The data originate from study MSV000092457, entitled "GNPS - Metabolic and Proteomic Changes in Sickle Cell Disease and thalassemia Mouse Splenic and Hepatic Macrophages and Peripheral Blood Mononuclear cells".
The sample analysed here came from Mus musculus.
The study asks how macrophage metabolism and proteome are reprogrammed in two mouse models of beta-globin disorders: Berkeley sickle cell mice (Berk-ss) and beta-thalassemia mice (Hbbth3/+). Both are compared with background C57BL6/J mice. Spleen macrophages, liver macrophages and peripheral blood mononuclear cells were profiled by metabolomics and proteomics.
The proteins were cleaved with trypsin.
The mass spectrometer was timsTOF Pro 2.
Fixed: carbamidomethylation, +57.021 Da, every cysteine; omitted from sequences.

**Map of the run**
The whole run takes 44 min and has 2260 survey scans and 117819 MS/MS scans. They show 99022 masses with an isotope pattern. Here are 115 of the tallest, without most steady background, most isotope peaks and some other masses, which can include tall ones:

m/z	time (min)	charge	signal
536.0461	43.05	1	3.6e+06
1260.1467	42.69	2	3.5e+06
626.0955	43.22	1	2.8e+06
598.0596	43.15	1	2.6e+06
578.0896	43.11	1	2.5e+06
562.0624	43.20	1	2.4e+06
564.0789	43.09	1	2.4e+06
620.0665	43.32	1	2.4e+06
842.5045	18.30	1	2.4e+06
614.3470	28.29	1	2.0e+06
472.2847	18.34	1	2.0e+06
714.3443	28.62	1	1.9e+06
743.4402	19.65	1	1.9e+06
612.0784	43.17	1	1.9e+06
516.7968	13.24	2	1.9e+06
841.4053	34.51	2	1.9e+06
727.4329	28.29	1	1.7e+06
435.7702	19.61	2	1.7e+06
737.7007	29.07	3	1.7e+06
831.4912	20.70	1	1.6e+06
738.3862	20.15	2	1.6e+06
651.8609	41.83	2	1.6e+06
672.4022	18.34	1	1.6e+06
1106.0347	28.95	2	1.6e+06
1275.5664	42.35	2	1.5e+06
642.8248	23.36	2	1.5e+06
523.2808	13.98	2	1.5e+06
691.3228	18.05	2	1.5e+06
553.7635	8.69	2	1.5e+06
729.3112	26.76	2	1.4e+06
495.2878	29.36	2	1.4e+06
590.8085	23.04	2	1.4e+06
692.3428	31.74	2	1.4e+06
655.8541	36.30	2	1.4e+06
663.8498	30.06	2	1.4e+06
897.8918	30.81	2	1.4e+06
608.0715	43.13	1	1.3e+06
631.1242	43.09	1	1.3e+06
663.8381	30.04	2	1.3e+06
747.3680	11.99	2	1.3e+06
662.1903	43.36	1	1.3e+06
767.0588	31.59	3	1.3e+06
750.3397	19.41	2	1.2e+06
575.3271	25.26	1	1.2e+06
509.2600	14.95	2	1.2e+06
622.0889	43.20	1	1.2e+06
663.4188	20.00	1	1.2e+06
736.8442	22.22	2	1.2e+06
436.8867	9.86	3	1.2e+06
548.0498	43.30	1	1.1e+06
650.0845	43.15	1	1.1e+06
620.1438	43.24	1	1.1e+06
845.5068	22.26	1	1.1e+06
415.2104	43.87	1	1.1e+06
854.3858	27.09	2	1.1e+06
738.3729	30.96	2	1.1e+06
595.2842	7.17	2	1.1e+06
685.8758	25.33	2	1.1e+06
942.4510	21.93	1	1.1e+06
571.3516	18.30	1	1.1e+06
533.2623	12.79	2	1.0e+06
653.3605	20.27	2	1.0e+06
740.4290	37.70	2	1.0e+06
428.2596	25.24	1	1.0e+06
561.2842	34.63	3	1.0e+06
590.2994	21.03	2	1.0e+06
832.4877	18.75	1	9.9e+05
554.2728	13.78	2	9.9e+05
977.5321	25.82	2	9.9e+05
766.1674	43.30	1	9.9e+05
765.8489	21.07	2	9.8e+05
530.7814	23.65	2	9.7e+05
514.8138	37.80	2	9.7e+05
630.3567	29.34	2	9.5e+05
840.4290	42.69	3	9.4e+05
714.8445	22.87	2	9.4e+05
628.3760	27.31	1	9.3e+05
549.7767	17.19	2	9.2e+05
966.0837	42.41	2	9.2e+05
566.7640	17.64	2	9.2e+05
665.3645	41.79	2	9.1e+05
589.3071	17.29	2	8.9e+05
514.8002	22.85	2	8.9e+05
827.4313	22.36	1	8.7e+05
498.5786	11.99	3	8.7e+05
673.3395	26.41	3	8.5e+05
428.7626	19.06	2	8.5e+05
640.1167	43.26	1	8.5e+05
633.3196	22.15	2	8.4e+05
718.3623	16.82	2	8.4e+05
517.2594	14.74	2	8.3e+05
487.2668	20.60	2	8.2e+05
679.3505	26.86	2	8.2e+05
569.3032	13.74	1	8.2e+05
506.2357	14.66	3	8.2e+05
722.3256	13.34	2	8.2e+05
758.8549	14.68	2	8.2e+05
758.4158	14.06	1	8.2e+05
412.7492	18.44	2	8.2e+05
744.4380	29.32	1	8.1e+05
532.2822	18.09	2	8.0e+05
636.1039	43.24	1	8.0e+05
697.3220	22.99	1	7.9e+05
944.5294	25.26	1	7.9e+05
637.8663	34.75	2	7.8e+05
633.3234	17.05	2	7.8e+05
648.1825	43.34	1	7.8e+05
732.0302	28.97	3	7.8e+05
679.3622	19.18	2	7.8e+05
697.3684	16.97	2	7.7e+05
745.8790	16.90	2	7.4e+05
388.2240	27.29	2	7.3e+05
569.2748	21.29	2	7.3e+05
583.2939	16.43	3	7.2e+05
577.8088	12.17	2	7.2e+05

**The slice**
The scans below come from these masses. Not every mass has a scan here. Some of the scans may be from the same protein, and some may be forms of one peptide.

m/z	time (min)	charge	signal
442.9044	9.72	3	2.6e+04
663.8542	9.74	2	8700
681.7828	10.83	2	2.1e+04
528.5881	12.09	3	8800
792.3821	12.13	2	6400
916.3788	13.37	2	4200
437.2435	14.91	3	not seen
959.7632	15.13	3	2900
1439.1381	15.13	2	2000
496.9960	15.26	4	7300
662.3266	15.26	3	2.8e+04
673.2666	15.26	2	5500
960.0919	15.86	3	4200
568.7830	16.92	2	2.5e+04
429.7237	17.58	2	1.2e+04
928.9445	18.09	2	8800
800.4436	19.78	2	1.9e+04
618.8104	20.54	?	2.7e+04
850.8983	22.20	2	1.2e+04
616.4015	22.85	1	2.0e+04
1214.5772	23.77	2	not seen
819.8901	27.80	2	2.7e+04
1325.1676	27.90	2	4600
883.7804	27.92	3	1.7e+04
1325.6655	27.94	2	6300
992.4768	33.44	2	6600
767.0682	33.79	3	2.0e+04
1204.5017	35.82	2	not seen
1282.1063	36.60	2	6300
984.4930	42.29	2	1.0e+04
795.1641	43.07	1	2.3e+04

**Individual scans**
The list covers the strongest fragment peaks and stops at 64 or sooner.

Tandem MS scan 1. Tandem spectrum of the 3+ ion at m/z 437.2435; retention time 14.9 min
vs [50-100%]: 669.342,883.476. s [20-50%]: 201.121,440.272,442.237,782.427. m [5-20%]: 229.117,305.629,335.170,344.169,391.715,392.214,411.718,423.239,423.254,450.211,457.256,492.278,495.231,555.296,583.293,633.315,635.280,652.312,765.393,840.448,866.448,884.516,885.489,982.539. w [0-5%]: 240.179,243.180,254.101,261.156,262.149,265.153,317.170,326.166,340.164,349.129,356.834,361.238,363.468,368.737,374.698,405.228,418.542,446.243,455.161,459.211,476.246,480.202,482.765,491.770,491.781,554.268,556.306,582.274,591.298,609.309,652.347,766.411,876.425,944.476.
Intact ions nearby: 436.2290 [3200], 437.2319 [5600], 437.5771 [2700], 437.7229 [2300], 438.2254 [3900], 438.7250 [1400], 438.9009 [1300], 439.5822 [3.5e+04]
Peptide: DIVVTINDHKR (very strong, 99%)
From: Receptor-type tyrosine-protein phosphatase C (Ptprc, P06800)
What each peak is: 440.272 y3, 555.296 y4, 669.342 y5, 335.170 y5 2+, 782.427 y6, 391.715 y6 2+, 883.476 y7, 442.237 y7 2+, 982.539 y8, 491.770 y8 2+, 229.117 b2, 652.312 y5-NH3, 326.166 y5-H2O 2+, 765.393 y6-NH3, 866.448 y7-NH3, 482.765 y8-H2O 2+, 201.121 a2, 495.231 int(NDHK)

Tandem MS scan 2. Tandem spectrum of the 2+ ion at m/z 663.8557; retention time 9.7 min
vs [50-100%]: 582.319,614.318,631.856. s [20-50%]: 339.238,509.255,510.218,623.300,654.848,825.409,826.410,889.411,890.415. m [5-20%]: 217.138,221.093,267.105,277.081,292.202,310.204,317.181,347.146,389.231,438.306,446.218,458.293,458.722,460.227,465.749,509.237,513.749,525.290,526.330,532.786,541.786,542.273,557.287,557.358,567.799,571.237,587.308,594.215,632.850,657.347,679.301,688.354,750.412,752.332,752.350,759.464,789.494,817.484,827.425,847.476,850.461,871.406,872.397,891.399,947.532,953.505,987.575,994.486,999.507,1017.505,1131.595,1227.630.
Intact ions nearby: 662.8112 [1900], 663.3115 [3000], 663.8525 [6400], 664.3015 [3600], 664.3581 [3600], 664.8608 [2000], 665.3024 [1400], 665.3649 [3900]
Peptide: VPLKHELEM(+15.99)SK (very strong, 99%)
From: Receptor-type tyrosine-protein phosphatase C (Ptprc, P06800)
What each peak is: 510.218 y4, 623.300 y5, 752.350 y6, 889.411 y7, 1017.505 y8, 509.255 y8 2+, 1227.630 y10, 614.318 y10 2+, 438.306 b4, 817.484 b7, 317.181 y3-CH4SO, 825.409 y7-CH4SO, 871.406 y7-H2O, 872.397 y7-NH3, 953.505 y8-CH4SO, 999.507 y8-H2O, 557.287 y9-NH3 2+, 582.319 y10-CH4SO 2+, 292.202 b3-H2O, 557.358 b5-H2O, 789.494 a7, 631.856 parent-CH4SO 2+, 654.848 parent-H2O 2+, 339.238 int(PLK), 890.415 y7 M+1

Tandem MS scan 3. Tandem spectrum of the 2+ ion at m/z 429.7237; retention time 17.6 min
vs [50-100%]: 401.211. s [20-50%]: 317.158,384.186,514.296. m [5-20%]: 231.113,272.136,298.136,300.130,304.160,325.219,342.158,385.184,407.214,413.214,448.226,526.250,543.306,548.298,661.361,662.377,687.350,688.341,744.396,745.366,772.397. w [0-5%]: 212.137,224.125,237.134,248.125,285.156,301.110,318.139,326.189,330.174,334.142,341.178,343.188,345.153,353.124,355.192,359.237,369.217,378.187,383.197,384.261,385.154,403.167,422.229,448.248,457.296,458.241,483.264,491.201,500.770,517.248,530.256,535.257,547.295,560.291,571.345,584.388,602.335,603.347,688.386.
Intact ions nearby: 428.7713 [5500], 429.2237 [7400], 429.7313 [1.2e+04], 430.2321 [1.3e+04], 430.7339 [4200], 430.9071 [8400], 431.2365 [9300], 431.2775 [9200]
Peptide: NT(-18.01)FIPER (strong, 90%)
From: Receptor-type tyrosine-protein phosphatase C (Ptprc, P06800)
What each peak is: 304.160 y2, 401.211 y3, 514.296 y4, 661.361 y5, 744.396 y6, 345.153 b3, 458.241 b4, 383.197 y3-H2O, 384.186 y3-NH3, 317.158 a3, 231.113 int(T(-18.01)F)

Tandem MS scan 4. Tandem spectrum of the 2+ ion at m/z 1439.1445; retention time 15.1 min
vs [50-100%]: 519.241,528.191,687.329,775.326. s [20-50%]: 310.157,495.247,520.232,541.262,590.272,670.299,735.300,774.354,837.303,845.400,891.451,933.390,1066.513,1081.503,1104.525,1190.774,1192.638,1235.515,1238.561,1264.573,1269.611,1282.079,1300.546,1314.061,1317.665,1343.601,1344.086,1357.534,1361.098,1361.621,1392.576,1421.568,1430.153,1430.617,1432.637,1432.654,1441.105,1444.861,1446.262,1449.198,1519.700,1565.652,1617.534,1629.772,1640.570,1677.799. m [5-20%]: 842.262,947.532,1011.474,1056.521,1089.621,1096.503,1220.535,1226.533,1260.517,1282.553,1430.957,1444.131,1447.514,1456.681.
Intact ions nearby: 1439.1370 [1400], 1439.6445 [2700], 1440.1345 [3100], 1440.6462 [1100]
Peptide: GVGTPEPTNSAEEPEHAANGSASPAPTQSS (strong, 90%)
From: Receptor-type tyrosine-protein phosphatase C (Ptprc, P06800)
What each peak is: 519.241 y5, 590.272 y6, 687.329 y7, 845.400 y9, 1361.098 y28 2+, 541.262 b6, 1011.474 b11, 670.299 y7-NH3, 1430.617 parent-NH3 2+

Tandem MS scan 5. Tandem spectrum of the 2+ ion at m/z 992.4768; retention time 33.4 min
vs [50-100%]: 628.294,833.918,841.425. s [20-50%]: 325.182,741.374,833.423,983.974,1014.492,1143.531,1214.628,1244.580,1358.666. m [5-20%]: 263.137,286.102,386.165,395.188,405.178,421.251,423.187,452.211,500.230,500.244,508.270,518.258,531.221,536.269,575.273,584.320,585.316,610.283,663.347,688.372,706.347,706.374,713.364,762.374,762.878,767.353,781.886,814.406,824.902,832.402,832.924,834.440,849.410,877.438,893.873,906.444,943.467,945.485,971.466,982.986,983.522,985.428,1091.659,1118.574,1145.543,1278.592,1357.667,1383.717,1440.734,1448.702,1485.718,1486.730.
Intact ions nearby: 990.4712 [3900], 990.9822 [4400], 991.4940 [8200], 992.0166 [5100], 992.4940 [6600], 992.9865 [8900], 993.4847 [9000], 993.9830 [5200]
Peptide: TGTYIGIDAM(+15.99)LEGLEAEGK (strong, 90%)
From: Receptor-type tyrosine-protein phosphatase C (Ptprc, P06800)
What each peak is: 832.402 y8, 945.485 y9, 1278.592 y12, 1448.702 y14, 423.187 b4, 536.269 b5, 706.374 b7, 1145.543 y11-H2O, 405.178 b4-H2O, 518.258 b5-H2O, 575.273 b6-H2O, 688.372 b7-H2O, 983.974 parent-NH3 2+
Likely co-fragmented peptide: SSEPVQLTEAETEYFVR [z=2] - 500.230 b5, 584.320 y4, 628.294 b6, 713.364 y5, 741.374 b7, 814.406 y6, 971.466 b9, 1014.492 y8, 1143.531 y9, 1244.580 y10, 1357.667 y11, 1485.718 y12

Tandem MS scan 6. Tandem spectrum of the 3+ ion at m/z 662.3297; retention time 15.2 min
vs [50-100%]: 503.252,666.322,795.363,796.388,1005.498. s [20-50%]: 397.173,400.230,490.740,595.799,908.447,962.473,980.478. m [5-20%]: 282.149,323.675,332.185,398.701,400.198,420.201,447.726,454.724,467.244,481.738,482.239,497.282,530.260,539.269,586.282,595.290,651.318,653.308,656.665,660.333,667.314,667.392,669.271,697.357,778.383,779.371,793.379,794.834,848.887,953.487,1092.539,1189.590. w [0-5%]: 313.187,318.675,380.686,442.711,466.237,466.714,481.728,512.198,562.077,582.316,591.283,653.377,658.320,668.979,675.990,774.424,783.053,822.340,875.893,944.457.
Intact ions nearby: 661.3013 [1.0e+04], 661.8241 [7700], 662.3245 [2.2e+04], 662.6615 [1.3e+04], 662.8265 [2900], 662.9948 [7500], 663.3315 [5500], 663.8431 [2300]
Peptide: KRDPPSDPSPLEAEYQR (very strong, 99%)
From: Receptor-type tyrosine-protein phosphatase C (Ptprc, P06800)
What each peak is: 466.237 y3, 595.290 y4, 666.322 y5, 795.363 y6, 908.447 y7, 454.724 y7 2+, 1005.498 y8, 503.252 y8 2+, 1092.539 y9, 1189.590 y10, 793.379 y14 2+, 400.230 b3, 497.282 b4, 796.388 b7, 398.701 b7 2+, 980.478 b9, 490.740 b9 2+, 539.269 b10 2+, 660.333 b12 2+, 332.185 b6-H2O 2+, 778.383 b7-H2O, 779.371 b7-NH3, 962.473 b9-H2O, 481.738 b9-H2O 2+, 530.260 b10-H2O 2+, 397.173 int(DPPS)

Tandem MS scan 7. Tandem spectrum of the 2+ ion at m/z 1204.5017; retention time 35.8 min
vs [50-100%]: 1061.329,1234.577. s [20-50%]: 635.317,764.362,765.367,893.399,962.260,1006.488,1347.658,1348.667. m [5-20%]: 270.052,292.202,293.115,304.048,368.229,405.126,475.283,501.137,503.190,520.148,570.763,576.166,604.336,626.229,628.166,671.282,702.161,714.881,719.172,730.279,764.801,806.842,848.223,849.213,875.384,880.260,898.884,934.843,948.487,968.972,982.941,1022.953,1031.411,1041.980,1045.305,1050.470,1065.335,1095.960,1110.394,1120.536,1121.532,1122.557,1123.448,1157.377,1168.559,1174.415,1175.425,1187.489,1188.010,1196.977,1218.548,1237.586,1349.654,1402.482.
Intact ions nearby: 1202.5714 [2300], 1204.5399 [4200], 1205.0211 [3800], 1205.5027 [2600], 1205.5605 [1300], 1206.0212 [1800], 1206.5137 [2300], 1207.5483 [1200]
Peptide: CGNEDCEN(-17.03)VLNNLEECSQIK (weak, 40%); CGN(-17.03)EDCENVLNNLEECSQIK (very weak, 30%); other (very weak, 30%)
From: Receptor-type tyrosine-protein phosphatase C (Ptprc, P06800), if the peptide is right
What each peak is (best match): 475.283 y4, 635.317 y5, 764.362 y6, 893.399 y7, 1006.488 y8, 1120.536 y9, 1234.577 y10, 1347.658 y11, 1095.960 y18 2+, 576.166 b5, 962.260 b8, 1061.329 b9, 1174.415 b10, 1402.482 b12, 875.384 y7-H2O, 719.172 b6-NH3, 848.223 b7-NH3, 1157.377 b10-NH3, 1121.532 y9 M+1, 1348.667 y11 M+1

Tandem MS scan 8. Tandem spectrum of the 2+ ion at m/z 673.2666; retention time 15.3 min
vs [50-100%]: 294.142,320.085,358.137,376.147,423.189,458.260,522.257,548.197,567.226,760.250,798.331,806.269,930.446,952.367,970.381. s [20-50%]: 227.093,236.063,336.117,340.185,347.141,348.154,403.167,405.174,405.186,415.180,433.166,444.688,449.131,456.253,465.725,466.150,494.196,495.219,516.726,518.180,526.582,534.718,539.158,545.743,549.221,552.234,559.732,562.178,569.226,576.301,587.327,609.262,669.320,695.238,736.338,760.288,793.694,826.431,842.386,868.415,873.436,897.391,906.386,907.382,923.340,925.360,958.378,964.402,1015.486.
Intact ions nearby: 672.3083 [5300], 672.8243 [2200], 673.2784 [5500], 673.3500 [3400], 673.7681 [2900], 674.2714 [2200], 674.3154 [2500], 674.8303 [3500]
Peptide: (-17.03)-QTYGDM(+15.99)EVEM(+15.99)K (very strong, 99%)
From: Receptor-type tyrosine-protein phosphatase C (Ptprc, P06800)
What each peak is: 294.142 y2, 423.189 y3, 522.257 y4, 798.331 y6, 970.381 y8, 567.226 y9 2+, 376.147 b3, 433.166 b4, 548.197 b5, 695.238 b6, 923.340 b8, 458.260 y4-CH4SO, 906.386 y8-CH4SO, 952.367 y8-H2O, 358.137 b3-H2O, 806.269 b7-H2O, 348.154 a3, 405.174 a4, 336.117 int(YGD), 449.131 int(GDM(+15.99)E), 907.382 y8-CH4SO M+1

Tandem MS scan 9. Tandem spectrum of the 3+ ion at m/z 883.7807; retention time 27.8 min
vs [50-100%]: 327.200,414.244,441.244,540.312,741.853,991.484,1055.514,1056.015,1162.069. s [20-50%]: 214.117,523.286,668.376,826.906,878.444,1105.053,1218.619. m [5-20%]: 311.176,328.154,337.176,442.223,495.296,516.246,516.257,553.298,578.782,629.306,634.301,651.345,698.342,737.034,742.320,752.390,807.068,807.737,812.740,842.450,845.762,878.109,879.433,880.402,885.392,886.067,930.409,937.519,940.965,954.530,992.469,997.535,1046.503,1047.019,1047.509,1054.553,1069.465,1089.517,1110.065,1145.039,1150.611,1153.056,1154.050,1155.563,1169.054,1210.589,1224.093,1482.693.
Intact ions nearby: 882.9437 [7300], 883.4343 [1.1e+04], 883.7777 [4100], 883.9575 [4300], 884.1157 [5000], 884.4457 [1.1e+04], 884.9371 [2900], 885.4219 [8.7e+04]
Peptide: NVINVQTDLGIPETPKPSCGDPAAR (very strong, 99%)
From: Receptor-type tyrosine-protein phosphatase C (Ptprc, P06800)
What each peak is: 414.244 y4, 930.409 y9, 1155.563 y11, 1482.693 y14, 741.853 y14 2+, 826.906 y16 2+, 940.965 y18 2+, 991.484 y19 2+, 1055.514 y20 2+, 1105.053 y21 2+, 1162.069 y22 2+, 1218.619 y23 2+, 812.740 y23 3+, 845.762 y24 3+, 214.117 b2, 327.200 b3, 441.244 b4, 540.312 b5, 668.376 b6, 997.535 b9, 1054.553 b10, 1046.503 y20-H2O 2+, 1047.019 y20-NH3 2+, 1153.056 y22-H2O 2+, 523.286 b5-NH3, 651.345 b6-NH3, 752.390 b7-NH3, 1150.611 b11-NH3, 878.109 parent-NH3 3+, 553.298 int(PETPK), 878.444 parent-NH3 3+ M+1, 1056.015 y20 2+ M+1

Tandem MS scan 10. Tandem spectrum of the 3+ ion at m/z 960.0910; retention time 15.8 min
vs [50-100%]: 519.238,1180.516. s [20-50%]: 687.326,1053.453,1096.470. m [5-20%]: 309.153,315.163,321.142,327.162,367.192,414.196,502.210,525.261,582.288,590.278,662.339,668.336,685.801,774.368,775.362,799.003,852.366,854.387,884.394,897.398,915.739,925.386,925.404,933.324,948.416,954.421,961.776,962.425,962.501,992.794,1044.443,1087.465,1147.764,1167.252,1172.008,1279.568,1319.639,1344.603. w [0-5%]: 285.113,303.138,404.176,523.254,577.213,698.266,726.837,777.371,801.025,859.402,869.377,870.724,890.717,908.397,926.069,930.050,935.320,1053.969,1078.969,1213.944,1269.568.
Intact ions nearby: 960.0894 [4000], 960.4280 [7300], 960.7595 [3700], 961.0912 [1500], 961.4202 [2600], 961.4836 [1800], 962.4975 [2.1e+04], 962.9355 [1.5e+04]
Compared with scan 4, this peptide measures about 0.98 Da heavier. Recurring here: that scan's y5, y6 and y7.
Peptide: GVGTPEPTNSAEEPEHAAN(+0.98)GSASPAPTQSS (weak, 60%); GVGTPEPTN(+0.98)SAEEPEHAANGSASPAPTQSS (very weak, 15%); other (very weak, 25%)
From: Receptor-type tyrosine-protein phosphatase C (Ptprc, P06800), if the peptide is right
What each peak is (best match): 321.142 y3, 519.238 y5, 590.278 y6, 687.326 y7, 774.368 y8, 315.163 b4, 1269.568 b13, 852.366 b17 2+, 1096.470 b23 2+, 1180.516 b25 2+, 1279.568 b27 2+, 404.176 y4-H2O, 502.210 y5-NH3, 1087.465 y12-NH3, 925.404 y19-H2O 2+, 523.254 b6-H2O, 1044.443 b22-NH3 2+, 1172.008 b25-NH3 2+, 954.421 parent-NH3 3+, 414.196 int(PTQS), 582.288 int(PAPTQS)

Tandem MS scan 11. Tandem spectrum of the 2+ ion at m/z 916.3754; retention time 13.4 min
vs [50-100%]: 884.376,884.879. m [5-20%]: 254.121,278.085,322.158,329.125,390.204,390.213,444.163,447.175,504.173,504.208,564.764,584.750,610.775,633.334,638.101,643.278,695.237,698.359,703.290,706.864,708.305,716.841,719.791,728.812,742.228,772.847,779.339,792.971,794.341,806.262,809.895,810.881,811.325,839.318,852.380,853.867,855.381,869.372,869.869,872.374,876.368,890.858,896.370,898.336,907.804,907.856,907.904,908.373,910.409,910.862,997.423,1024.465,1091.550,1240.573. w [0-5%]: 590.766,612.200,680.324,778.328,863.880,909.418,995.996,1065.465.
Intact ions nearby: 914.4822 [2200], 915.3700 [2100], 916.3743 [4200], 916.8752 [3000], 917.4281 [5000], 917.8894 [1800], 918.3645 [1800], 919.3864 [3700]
Peptide: (-17.03)-QTYGDM(+15.99)EVEM(+15.99)KDTNR (strong, 90%)
From: Receptor-type tyrosine-protein phosphatase C (Ptprc, P06800)
What each peak is: 390.213 y3, 633.334 y5, 909.418 y7, 728.812 y12 2+, 695.237 b6

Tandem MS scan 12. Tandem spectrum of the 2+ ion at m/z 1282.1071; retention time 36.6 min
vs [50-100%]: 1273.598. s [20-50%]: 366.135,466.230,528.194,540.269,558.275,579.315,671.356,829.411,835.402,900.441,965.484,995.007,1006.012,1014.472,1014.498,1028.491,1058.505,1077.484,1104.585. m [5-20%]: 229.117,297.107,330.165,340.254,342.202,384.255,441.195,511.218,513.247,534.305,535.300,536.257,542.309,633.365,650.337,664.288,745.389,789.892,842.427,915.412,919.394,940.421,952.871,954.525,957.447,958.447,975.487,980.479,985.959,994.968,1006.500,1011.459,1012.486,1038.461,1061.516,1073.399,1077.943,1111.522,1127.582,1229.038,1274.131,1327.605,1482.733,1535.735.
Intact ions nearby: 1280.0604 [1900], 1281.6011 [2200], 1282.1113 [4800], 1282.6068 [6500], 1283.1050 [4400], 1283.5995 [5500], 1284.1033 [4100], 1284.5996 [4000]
Peptide: VELSEINGDAGSTYINASYIDGFK (very strong, 99%)
From: Receptor-type tyrosine-protein phosphatase C (Ptprc, P06800)
What each peak is: 466.230 y4, 579.315 y5, 829.411 y7, 900.441 y8, 1014.498 y9, 1127.582 y10, 1535.735 y14, 1111.522 y21 2+, 229.117 b2, 342.202 b3, 558.275 b5, 671.356 b6, 842.427 b8, 957.447 b9, 1028.491 b10, 1273.598 b13, 994.968 y19-NH3 2+, 540.269 b5-H2O, 940.421 b9-NH3, 1011.459 b10-NH3, 330.165 int(ELS), 958.447 b9 M+1

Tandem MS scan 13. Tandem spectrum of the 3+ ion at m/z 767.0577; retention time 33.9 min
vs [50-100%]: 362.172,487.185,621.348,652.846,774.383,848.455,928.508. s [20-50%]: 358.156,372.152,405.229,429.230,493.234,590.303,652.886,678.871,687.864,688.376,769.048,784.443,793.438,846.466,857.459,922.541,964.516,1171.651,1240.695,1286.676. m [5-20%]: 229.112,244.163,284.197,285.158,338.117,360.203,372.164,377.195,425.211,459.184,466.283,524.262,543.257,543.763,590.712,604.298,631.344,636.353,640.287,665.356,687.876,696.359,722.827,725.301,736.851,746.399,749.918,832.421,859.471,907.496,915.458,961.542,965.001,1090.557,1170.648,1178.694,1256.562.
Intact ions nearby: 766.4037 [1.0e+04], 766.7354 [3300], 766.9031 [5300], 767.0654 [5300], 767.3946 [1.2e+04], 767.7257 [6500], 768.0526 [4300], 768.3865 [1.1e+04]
Peptide: (-17.03)-QLM(+15.99)DVEPIHSDILLETYKR (strong, 90%)
From: Receptor-type tyrosine-protein phosphatase C (Ptprc, P06800)
What each peak is: 466.283 y3, 696.359 y5, 405.229 y6 2+, 922.541 y7, 687.876 y11 2+, 857.459 y14 2+, 964.516 y16 2+, 372.164 b3, 487.185 b4, 678.871 y11-H2O 2+, 784.443 y13-NH3 2+, 848.455 y14-H2O 2+, 736.851 b13-H2O 2+

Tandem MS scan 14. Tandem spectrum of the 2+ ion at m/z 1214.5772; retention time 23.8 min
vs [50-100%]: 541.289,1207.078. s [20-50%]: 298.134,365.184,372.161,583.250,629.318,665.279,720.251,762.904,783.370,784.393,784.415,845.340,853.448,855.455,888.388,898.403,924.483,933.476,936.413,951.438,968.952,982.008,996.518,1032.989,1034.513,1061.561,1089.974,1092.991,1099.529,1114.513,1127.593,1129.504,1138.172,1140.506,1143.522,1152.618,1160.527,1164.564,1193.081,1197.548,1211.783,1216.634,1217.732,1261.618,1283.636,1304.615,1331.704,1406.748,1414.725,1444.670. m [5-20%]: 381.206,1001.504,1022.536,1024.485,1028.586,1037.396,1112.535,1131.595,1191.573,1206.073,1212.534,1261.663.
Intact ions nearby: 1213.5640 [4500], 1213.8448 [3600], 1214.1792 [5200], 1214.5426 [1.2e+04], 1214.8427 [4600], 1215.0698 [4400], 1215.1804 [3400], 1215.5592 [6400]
Peptide: TVYQYQCTTWKGEELPAEPK (strong, 90%)
From: Receptor-type tyrosine-protein phosphatase C (Ptprc, P06800)
What each peak is: 541.289 y5, 1283.636 y11, 968.952 y16 2+, 1032.989 y17 2+, 1114.513 y18 2+, 783.370 b6, 1092.991 b18 2+, 1024.485 y17-NH3 2+, 1206.073 parent-NH3 2+

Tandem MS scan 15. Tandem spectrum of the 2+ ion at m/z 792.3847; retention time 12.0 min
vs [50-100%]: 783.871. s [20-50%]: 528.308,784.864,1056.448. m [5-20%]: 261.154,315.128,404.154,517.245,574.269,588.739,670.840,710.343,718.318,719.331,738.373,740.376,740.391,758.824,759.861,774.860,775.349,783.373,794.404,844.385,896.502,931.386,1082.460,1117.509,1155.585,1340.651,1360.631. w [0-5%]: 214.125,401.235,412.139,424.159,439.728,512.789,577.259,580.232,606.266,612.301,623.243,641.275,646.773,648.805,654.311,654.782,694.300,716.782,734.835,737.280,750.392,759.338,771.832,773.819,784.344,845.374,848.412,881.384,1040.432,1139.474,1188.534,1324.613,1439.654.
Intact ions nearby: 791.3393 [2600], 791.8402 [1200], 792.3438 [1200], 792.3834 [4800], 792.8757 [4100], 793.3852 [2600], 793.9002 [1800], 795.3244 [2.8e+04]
Peptide: QDANCVRPDGPLNK (very strong, 99%)
From: Receptor-type tyrosine-protein phosphatase C (Ptprc, P06800)
What each peak is: 261.154 y2, 528.308 y5, 740.391 y7, 896.502 y8, 1155.585 y10, 1340.651 y12, 670.840 y12 2+, 315.128 b3, 844.385 b7, 1056.448 b9, 719.331 b13 2+, 412.139 b4-NH3, 783.373 parent-H2O 2+, 783.871 parent-NH3 2+

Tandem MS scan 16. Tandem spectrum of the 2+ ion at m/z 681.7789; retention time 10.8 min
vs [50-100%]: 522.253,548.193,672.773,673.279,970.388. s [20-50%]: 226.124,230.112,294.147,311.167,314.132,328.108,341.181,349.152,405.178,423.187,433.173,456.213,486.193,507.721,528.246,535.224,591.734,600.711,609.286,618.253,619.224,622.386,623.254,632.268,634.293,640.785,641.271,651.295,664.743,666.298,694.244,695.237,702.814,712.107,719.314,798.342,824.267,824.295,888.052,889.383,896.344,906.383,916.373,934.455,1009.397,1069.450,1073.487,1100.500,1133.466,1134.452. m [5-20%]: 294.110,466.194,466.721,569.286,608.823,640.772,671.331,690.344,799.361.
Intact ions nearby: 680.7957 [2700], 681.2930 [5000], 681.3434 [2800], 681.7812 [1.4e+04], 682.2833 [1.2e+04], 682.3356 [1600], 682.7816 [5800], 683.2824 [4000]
Compared with scan 8, the neutral mass is about 17.02 Da heavier. Shared peaks include that scan's y2, y3, y4, y6 and y8.
Peptide: QTYGDM(+15.99)EVEM(+15.99)K (very strong, 99%)
From: Receptor-type tyrosine-protein phosphatase C (Ptprc, P06800)
What each peak is: 294.147 y2, 423.187 y3, 522.253 y4, 651.295 y5, 798.342 y6, 970.388 y8, 1133.466 y9, 230.112 b2, 405.178 y3-H2O, 896.344 y7-NH3, 906.383 y8-CH4SO, 1069.450 y9-CH4SO, 433.173 b4-NH3, 548.193 b5-NH3, 694.244 b6-H2O, 695.237 b6-NH3, 824.267 b7-NH3, 672.773 parent-H2O 2+, 673.279 parent-NH3 2+

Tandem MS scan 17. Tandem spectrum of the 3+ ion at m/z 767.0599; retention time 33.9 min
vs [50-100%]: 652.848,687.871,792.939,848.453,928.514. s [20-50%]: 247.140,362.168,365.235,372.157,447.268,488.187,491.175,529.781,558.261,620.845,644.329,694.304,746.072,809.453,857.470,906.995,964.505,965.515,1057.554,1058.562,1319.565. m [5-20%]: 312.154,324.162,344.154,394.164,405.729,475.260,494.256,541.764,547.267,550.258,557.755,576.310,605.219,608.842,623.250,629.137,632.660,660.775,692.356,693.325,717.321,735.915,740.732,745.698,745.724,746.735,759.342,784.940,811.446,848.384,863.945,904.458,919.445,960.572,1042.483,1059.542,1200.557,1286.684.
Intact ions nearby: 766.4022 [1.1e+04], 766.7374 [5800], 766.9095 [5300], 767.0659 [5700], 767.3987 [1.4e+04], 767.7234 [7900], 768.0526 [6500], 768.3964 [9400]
The same precursor as scan 13 and at about the same time. Recurring here: that scan's b3, y11 2+, y14 2+ and y16 2+.
Peptide: (-17.03)-QLM(+15.99)DVEPIHSDILLETYKR (strong, 90%)
From: Receptor-type tyrosine-protein phosphatase C (Ptprc, P06800)
What each peak is: 809.453 y6, 687.871 y11 2+, 792.939 y13 2+, 857.470 y14 2+, 906.995 y15 2+, 964.505 y16 2+, 692.356 y17 3+, 372.157 b3, 848.453 y14-H2O 2+, 1200.557 b11-CH4SO, 745.724 parent-CH4SO 3+, 550.258 int(PIHSD)

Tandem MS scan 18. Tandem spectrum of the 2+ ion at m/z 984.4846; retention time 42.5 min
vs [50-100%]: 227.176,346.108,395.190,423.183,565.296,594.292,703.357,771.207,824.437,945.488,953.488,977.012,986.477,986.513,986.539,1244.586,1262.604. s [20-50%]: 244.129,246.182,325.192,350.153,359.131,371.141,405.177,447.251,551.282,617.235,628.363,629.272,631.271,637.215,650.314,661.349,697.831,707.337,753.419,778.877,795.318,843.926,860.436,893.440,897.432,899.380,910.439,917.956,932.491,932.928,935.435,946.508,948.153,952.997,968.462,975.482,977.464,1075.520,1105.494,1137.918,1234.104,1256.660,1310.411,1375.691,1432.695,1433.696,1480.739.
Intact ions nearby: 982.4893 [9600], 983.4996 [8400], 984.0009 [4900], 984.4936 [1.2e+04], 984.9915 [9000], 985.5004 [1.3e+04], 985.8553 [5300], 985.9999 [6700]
Against scan 5, the neutral mass is about 15.98 Da lighter. Shared peaks include scan 5's b4 and y9. Moved by the same mass: that scan's y12 to 1262.604, y14 to 1432.695.
Peptide: TGTYIGIDAMLEGLEAEGK (strong, 90%)
From: Receptor-type tyrosine-protein phosphatase C (Ptprc, P06800)
What each peak is: 703.357 y7, 945.488 y9, 1262.604 y12, 1375.691 y13, 1432.695 y14, 423.183 b4, 1244.586 y12-H2O, 405.177 b4-H2O, 395.190 a4, 975.482 parent-H2O 2+, 1433.696 y14 M+1

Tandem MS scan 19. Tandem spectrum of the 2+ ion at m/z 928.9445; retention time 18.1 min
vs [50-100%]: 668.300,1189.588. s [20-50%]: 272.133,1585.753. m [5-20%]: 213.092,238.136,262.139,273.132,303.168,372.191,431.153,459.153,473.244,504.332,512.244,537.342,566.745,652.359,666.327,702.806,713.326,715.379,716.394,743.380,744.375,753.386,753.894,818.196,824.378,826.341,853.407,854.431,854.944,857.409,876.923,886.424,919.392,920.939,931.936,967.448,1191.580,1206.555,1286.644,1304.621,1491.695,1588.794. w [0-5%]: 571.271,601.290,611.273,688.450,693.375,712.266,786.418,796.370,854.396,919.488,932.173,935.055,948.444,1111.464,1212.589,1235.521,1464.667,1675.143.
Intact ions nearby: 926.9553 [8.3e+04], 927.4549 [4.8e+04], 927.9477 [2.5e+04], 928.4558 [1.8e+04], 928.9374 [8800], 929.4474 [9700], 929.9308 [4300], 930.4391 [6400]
Against scan 6, the neutral mass is about 128.09 Da lighter. Recurring here: scan 6's y5 and y10. Moved by the same mass: scan 6's b3 to 272.133 (b2 here), b7 to 668.300 (b6 here).
Peptide: RDPPSDPSPLEAEYQR (strong, 90%)
From: Receptor-type tyrosine-protein phosphatase C (Ptprc, P06800)
What each peak is: 666.327 y5, 1189.588 y10, 1304.621 y11, 1585.753 y14, 272.133 b2, 668.300 b6, 1191.580 b11

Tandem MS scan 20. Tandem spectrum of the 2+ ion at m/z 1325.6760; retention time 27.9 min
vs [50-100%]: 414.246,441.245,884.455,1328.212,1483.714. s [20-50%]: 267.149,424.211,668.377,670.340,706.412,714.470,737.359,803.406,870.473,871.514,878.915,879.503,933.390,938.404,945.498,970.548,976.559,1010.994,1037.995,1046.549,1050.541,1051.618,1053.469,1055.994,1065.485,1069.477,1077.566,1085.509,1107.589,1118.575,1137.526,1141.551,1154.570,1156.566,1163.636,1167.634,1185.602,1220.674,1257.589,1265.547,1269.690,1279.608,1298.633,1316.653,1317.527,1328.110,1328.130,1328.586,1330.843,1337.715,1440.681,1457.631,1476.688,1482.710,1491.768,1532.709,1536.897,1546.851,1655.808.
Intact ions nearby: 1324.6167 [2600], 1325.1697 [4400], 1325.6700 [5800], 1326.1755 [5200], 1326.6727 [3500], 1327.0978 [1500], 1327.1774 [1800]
Peptide: NVINVQTDLGIPETPKPSCGDPAAR isolated at M+1 (weak, 60%); other (weak, 40%)
From: Receptor-type tyrosine-protein phosphatase C (Ptprc, P06800), if the peptide is right
What each peak is: 414.246 y4, 1482.710 y14, 441.245 b4, 668.377 b6, 884.455 b8, 1167.634 b11, 1137.526 y11-H2O, 424.211 b4-NH3, 1316.653 parent-NH3 2+, 1483.714 y14 M+1

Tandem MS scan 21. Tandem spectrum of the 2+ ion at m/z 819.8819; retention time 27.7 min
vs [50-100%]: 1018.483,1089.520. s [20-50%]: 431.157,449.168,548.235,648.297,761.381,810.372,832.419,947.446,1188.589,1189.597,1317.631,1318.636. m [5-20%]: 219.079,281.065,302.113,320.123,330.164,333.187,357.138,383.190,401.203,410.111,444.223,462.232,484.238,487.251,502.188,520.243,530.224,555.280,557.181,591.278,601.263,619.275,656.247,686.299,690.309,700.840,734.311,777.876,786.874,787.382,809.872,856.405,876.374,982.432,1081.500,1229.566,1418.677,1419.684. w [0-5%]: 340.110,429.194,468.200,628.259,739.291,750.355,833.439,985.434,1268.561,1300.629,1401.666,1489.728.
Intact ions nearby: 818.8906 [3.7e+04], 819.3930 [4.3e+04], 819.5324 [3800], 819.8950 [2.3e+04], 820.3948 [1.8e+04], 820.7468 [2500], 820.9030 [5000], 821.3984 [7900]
Peptide: no confident match
Several fragments fit a peptide of similar m/z: M(+15.99)ATEVAADALGEEWK [z=2] - 219.079 b2, 449.168 b4, 462.232 y3, 548.235 b5, 591.278 y4, 619.275 b6, 648.297 y5, 690.309 b7, 761.381 y6, 832.419 y7, 876.374 b9, 947.446 y8, 1018.483 y9, 1089.520 y10, 1188.589 y11, 1317.631 y12, 1418.677 y13

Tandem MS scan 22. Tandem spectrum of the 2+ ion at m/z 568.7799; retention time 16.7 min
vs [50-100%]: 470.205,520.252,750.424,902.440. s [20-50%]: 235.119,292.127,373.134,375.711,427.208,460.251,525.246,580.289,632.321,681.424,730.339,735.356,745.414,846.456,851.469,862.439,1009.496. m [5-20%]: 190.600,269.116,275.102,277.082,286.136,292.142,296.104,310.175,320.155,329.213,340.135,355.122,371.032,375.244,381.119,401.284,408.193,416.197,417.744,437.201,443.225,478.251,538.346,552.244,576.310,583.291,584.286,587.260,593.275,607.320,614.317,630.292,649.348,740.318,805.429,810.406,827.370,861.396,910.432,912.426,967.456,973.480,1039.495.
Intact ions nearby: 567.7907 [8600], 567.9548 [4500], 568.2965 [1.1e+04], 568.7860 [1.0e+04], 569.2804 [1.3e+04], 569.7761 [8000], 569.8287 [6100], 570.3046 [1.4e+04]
Peptide: PHGYVLCYK (very strong, 99%)
From: Receptor-type tyrosine-protein phosphatase C (Ptprc, P06800)
What each peak is: 310.175 y2, 470.205 y3, 583.291 y4, 902.440 y7, 1039.495 y8, 520.252 y8 2+, 235.119 b2, 292.142 b3, 827.370 b7, 649.348 b6-H2O

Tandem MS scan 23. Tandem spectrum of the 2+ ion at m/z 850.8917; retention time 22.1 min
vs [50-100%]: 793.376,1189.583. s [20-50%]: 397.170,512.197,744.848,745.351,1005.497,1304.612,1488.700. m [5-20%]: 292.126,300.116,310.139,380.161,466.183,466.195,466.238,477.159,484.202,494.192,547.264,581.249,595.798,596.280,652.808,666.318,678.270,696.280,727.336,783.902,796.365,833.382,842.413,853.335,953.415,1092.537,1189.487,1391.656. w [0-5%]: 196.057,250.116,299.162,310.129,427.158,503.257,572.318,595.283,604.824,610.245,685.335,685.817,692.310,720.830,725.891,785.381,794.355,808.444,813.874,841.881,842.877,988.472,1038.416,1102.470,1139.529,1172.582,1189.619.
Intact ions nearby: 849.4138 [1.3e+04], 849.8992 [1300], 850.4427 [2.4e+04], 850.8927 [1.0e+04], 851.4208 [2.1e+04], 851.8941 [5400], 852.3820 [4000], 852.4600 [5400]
Against scan 19, the neutral mass is about 156.11 Da lighter. Recurring here: scan 19's y5, y10 and y11. Shifted by that mass: that scan's b6 to 512.197 (b5 here).
Peptide: DPPSDPSPLEAEYQR (very strong, 99%)
From: Receptor-type tyrosine-protein phosphatase C (Ptprc, P06800)
What each peak is: 466.238 y3, 595.283 y4, 666.318 y5, 1005.497 y8, 503.257 y8 2+, 1092.537 y9, 1189.583 y10, 1304.612 y11, 652.808 y11 2+, 1391.656 y12, 1488.700 y13, 744.848 y13 2+, 793.376 y14 2+, 310.139 b3, 397.170 b4, 512.197 b5, 696.280 b7, 988.472 y8-NH3, 292.126 b3-H2O, 494.192 b5-H2O, 678.270 b7-H2O, 484.202 a5, 841.881 parent-H2O 2+, 300.116 int(PSD), 745.351 y13 2+ M+1

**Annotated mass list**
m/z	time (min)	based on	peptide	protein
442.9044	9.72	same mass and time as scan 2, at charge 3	VPLKHELEM(+15.99)SK	Ptprc
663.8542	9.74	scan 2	VPLKHELEM(+15.99)SK	Ptprc
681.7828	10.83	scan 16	QTYGDM(+15.99)EVEM(+15.99)K	Ptprc
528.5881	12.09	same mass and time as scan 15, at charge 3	QDANCVRPDGPLNK	Ptprc
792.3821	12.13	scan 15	QDANCVRPDGPLNK	Ptprc
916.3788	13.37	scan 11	(-17.03)-QTYGDM(+15.99)EVEM(+15.99)KDTNR	Ptprc
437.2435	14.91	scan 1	DIVVTINDHKR	Ptprc
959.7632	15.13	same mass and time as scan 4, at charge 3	GVGTPEPTNSAEEPEHAANGSASPAPTQSS	Ptprc
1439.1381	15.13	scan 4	GVGTPEPTNSAEEPEHAANGSASPAPTQSS	Ptprc
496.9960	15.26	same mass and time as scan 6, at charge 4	KRDPPSDPSPLEAEYQR	Ptprc
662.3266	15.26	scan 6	KRDPPSDPSPLEAEYQR	Ptprc
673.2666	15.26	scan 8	(-17.03)-QTYGDM(+15.99)EVEM(+15.99)K	Ptprc
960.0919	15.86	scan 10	GVGTPEPTNSAEEPEHAAN(+0.98)GSASPAPTQSS (uncertain)	Ptprc, if the peptide is right
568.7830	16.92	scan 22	PHGYVLCYK	Ptprc
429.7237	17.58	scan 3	NT(-18.01)FIPER	Ptprc
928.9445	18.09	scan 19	RDPPSDPSPLEAEYQR	Ptprc
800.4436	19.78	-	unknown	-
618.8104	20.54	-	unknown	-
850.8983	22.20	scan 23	DPPSDPSPLEAEYQR	Ptprc
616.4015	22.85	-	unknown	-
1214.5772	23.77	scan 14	TVYQYQCTTWKGEELPAEPK	Ptprc
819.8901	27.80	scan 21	unknown	-
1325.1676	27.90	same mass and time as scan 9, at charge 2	NVINVQTDLGIPETPKPSCGDPAAR	Ptprc
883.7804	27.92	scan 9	NVINVQTDLGIPETPKPSCGDPAAR	Ptprc
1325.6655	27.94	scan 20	NVINVQTDLGIPETPKPSCGDPAAR isolated at M+1 (uncertain)	Ptprc, if the peptide is right
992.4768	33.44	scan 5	TGTYIGIDAM(+15.99)LEGLEAEGK	Ptprc
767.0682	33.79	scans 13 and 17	(-17.03)-QLM(+15.99)DVEPIHSDILLETYKR	Ptprc
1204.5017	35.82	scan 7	CGNEDCEN(-17.03)VLNNLEECSQIK (only a guess)	Ptprc, if the peptide is right
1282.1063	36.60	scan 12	VELSEINGDAGSTYINASYIDGFK	Ptprc
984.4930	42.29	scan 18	TGTYIGIDAMLEGLEAEGK	Ptprc
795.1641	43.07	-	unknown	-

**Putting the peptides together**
- Scans 1, 2, 3, 4, 5, 6, 8, 9, 11, 12, 13, 14, 15, 16, 17, 18, 19, 22 and 23: 16 peptides of Receptor-type tyrosine-protein phosphatase C (Ptprc, P06800). These scans cover residues 332-338, 366-390, 409-417, 615-633, 683-706, 767-777, 849-867, 923-939, 974-984, 1070-1084, 1105-1124, 1244-1257 and 1264-1293 of its 1293 residues. Scans 7, 10 and 20 may belong here too.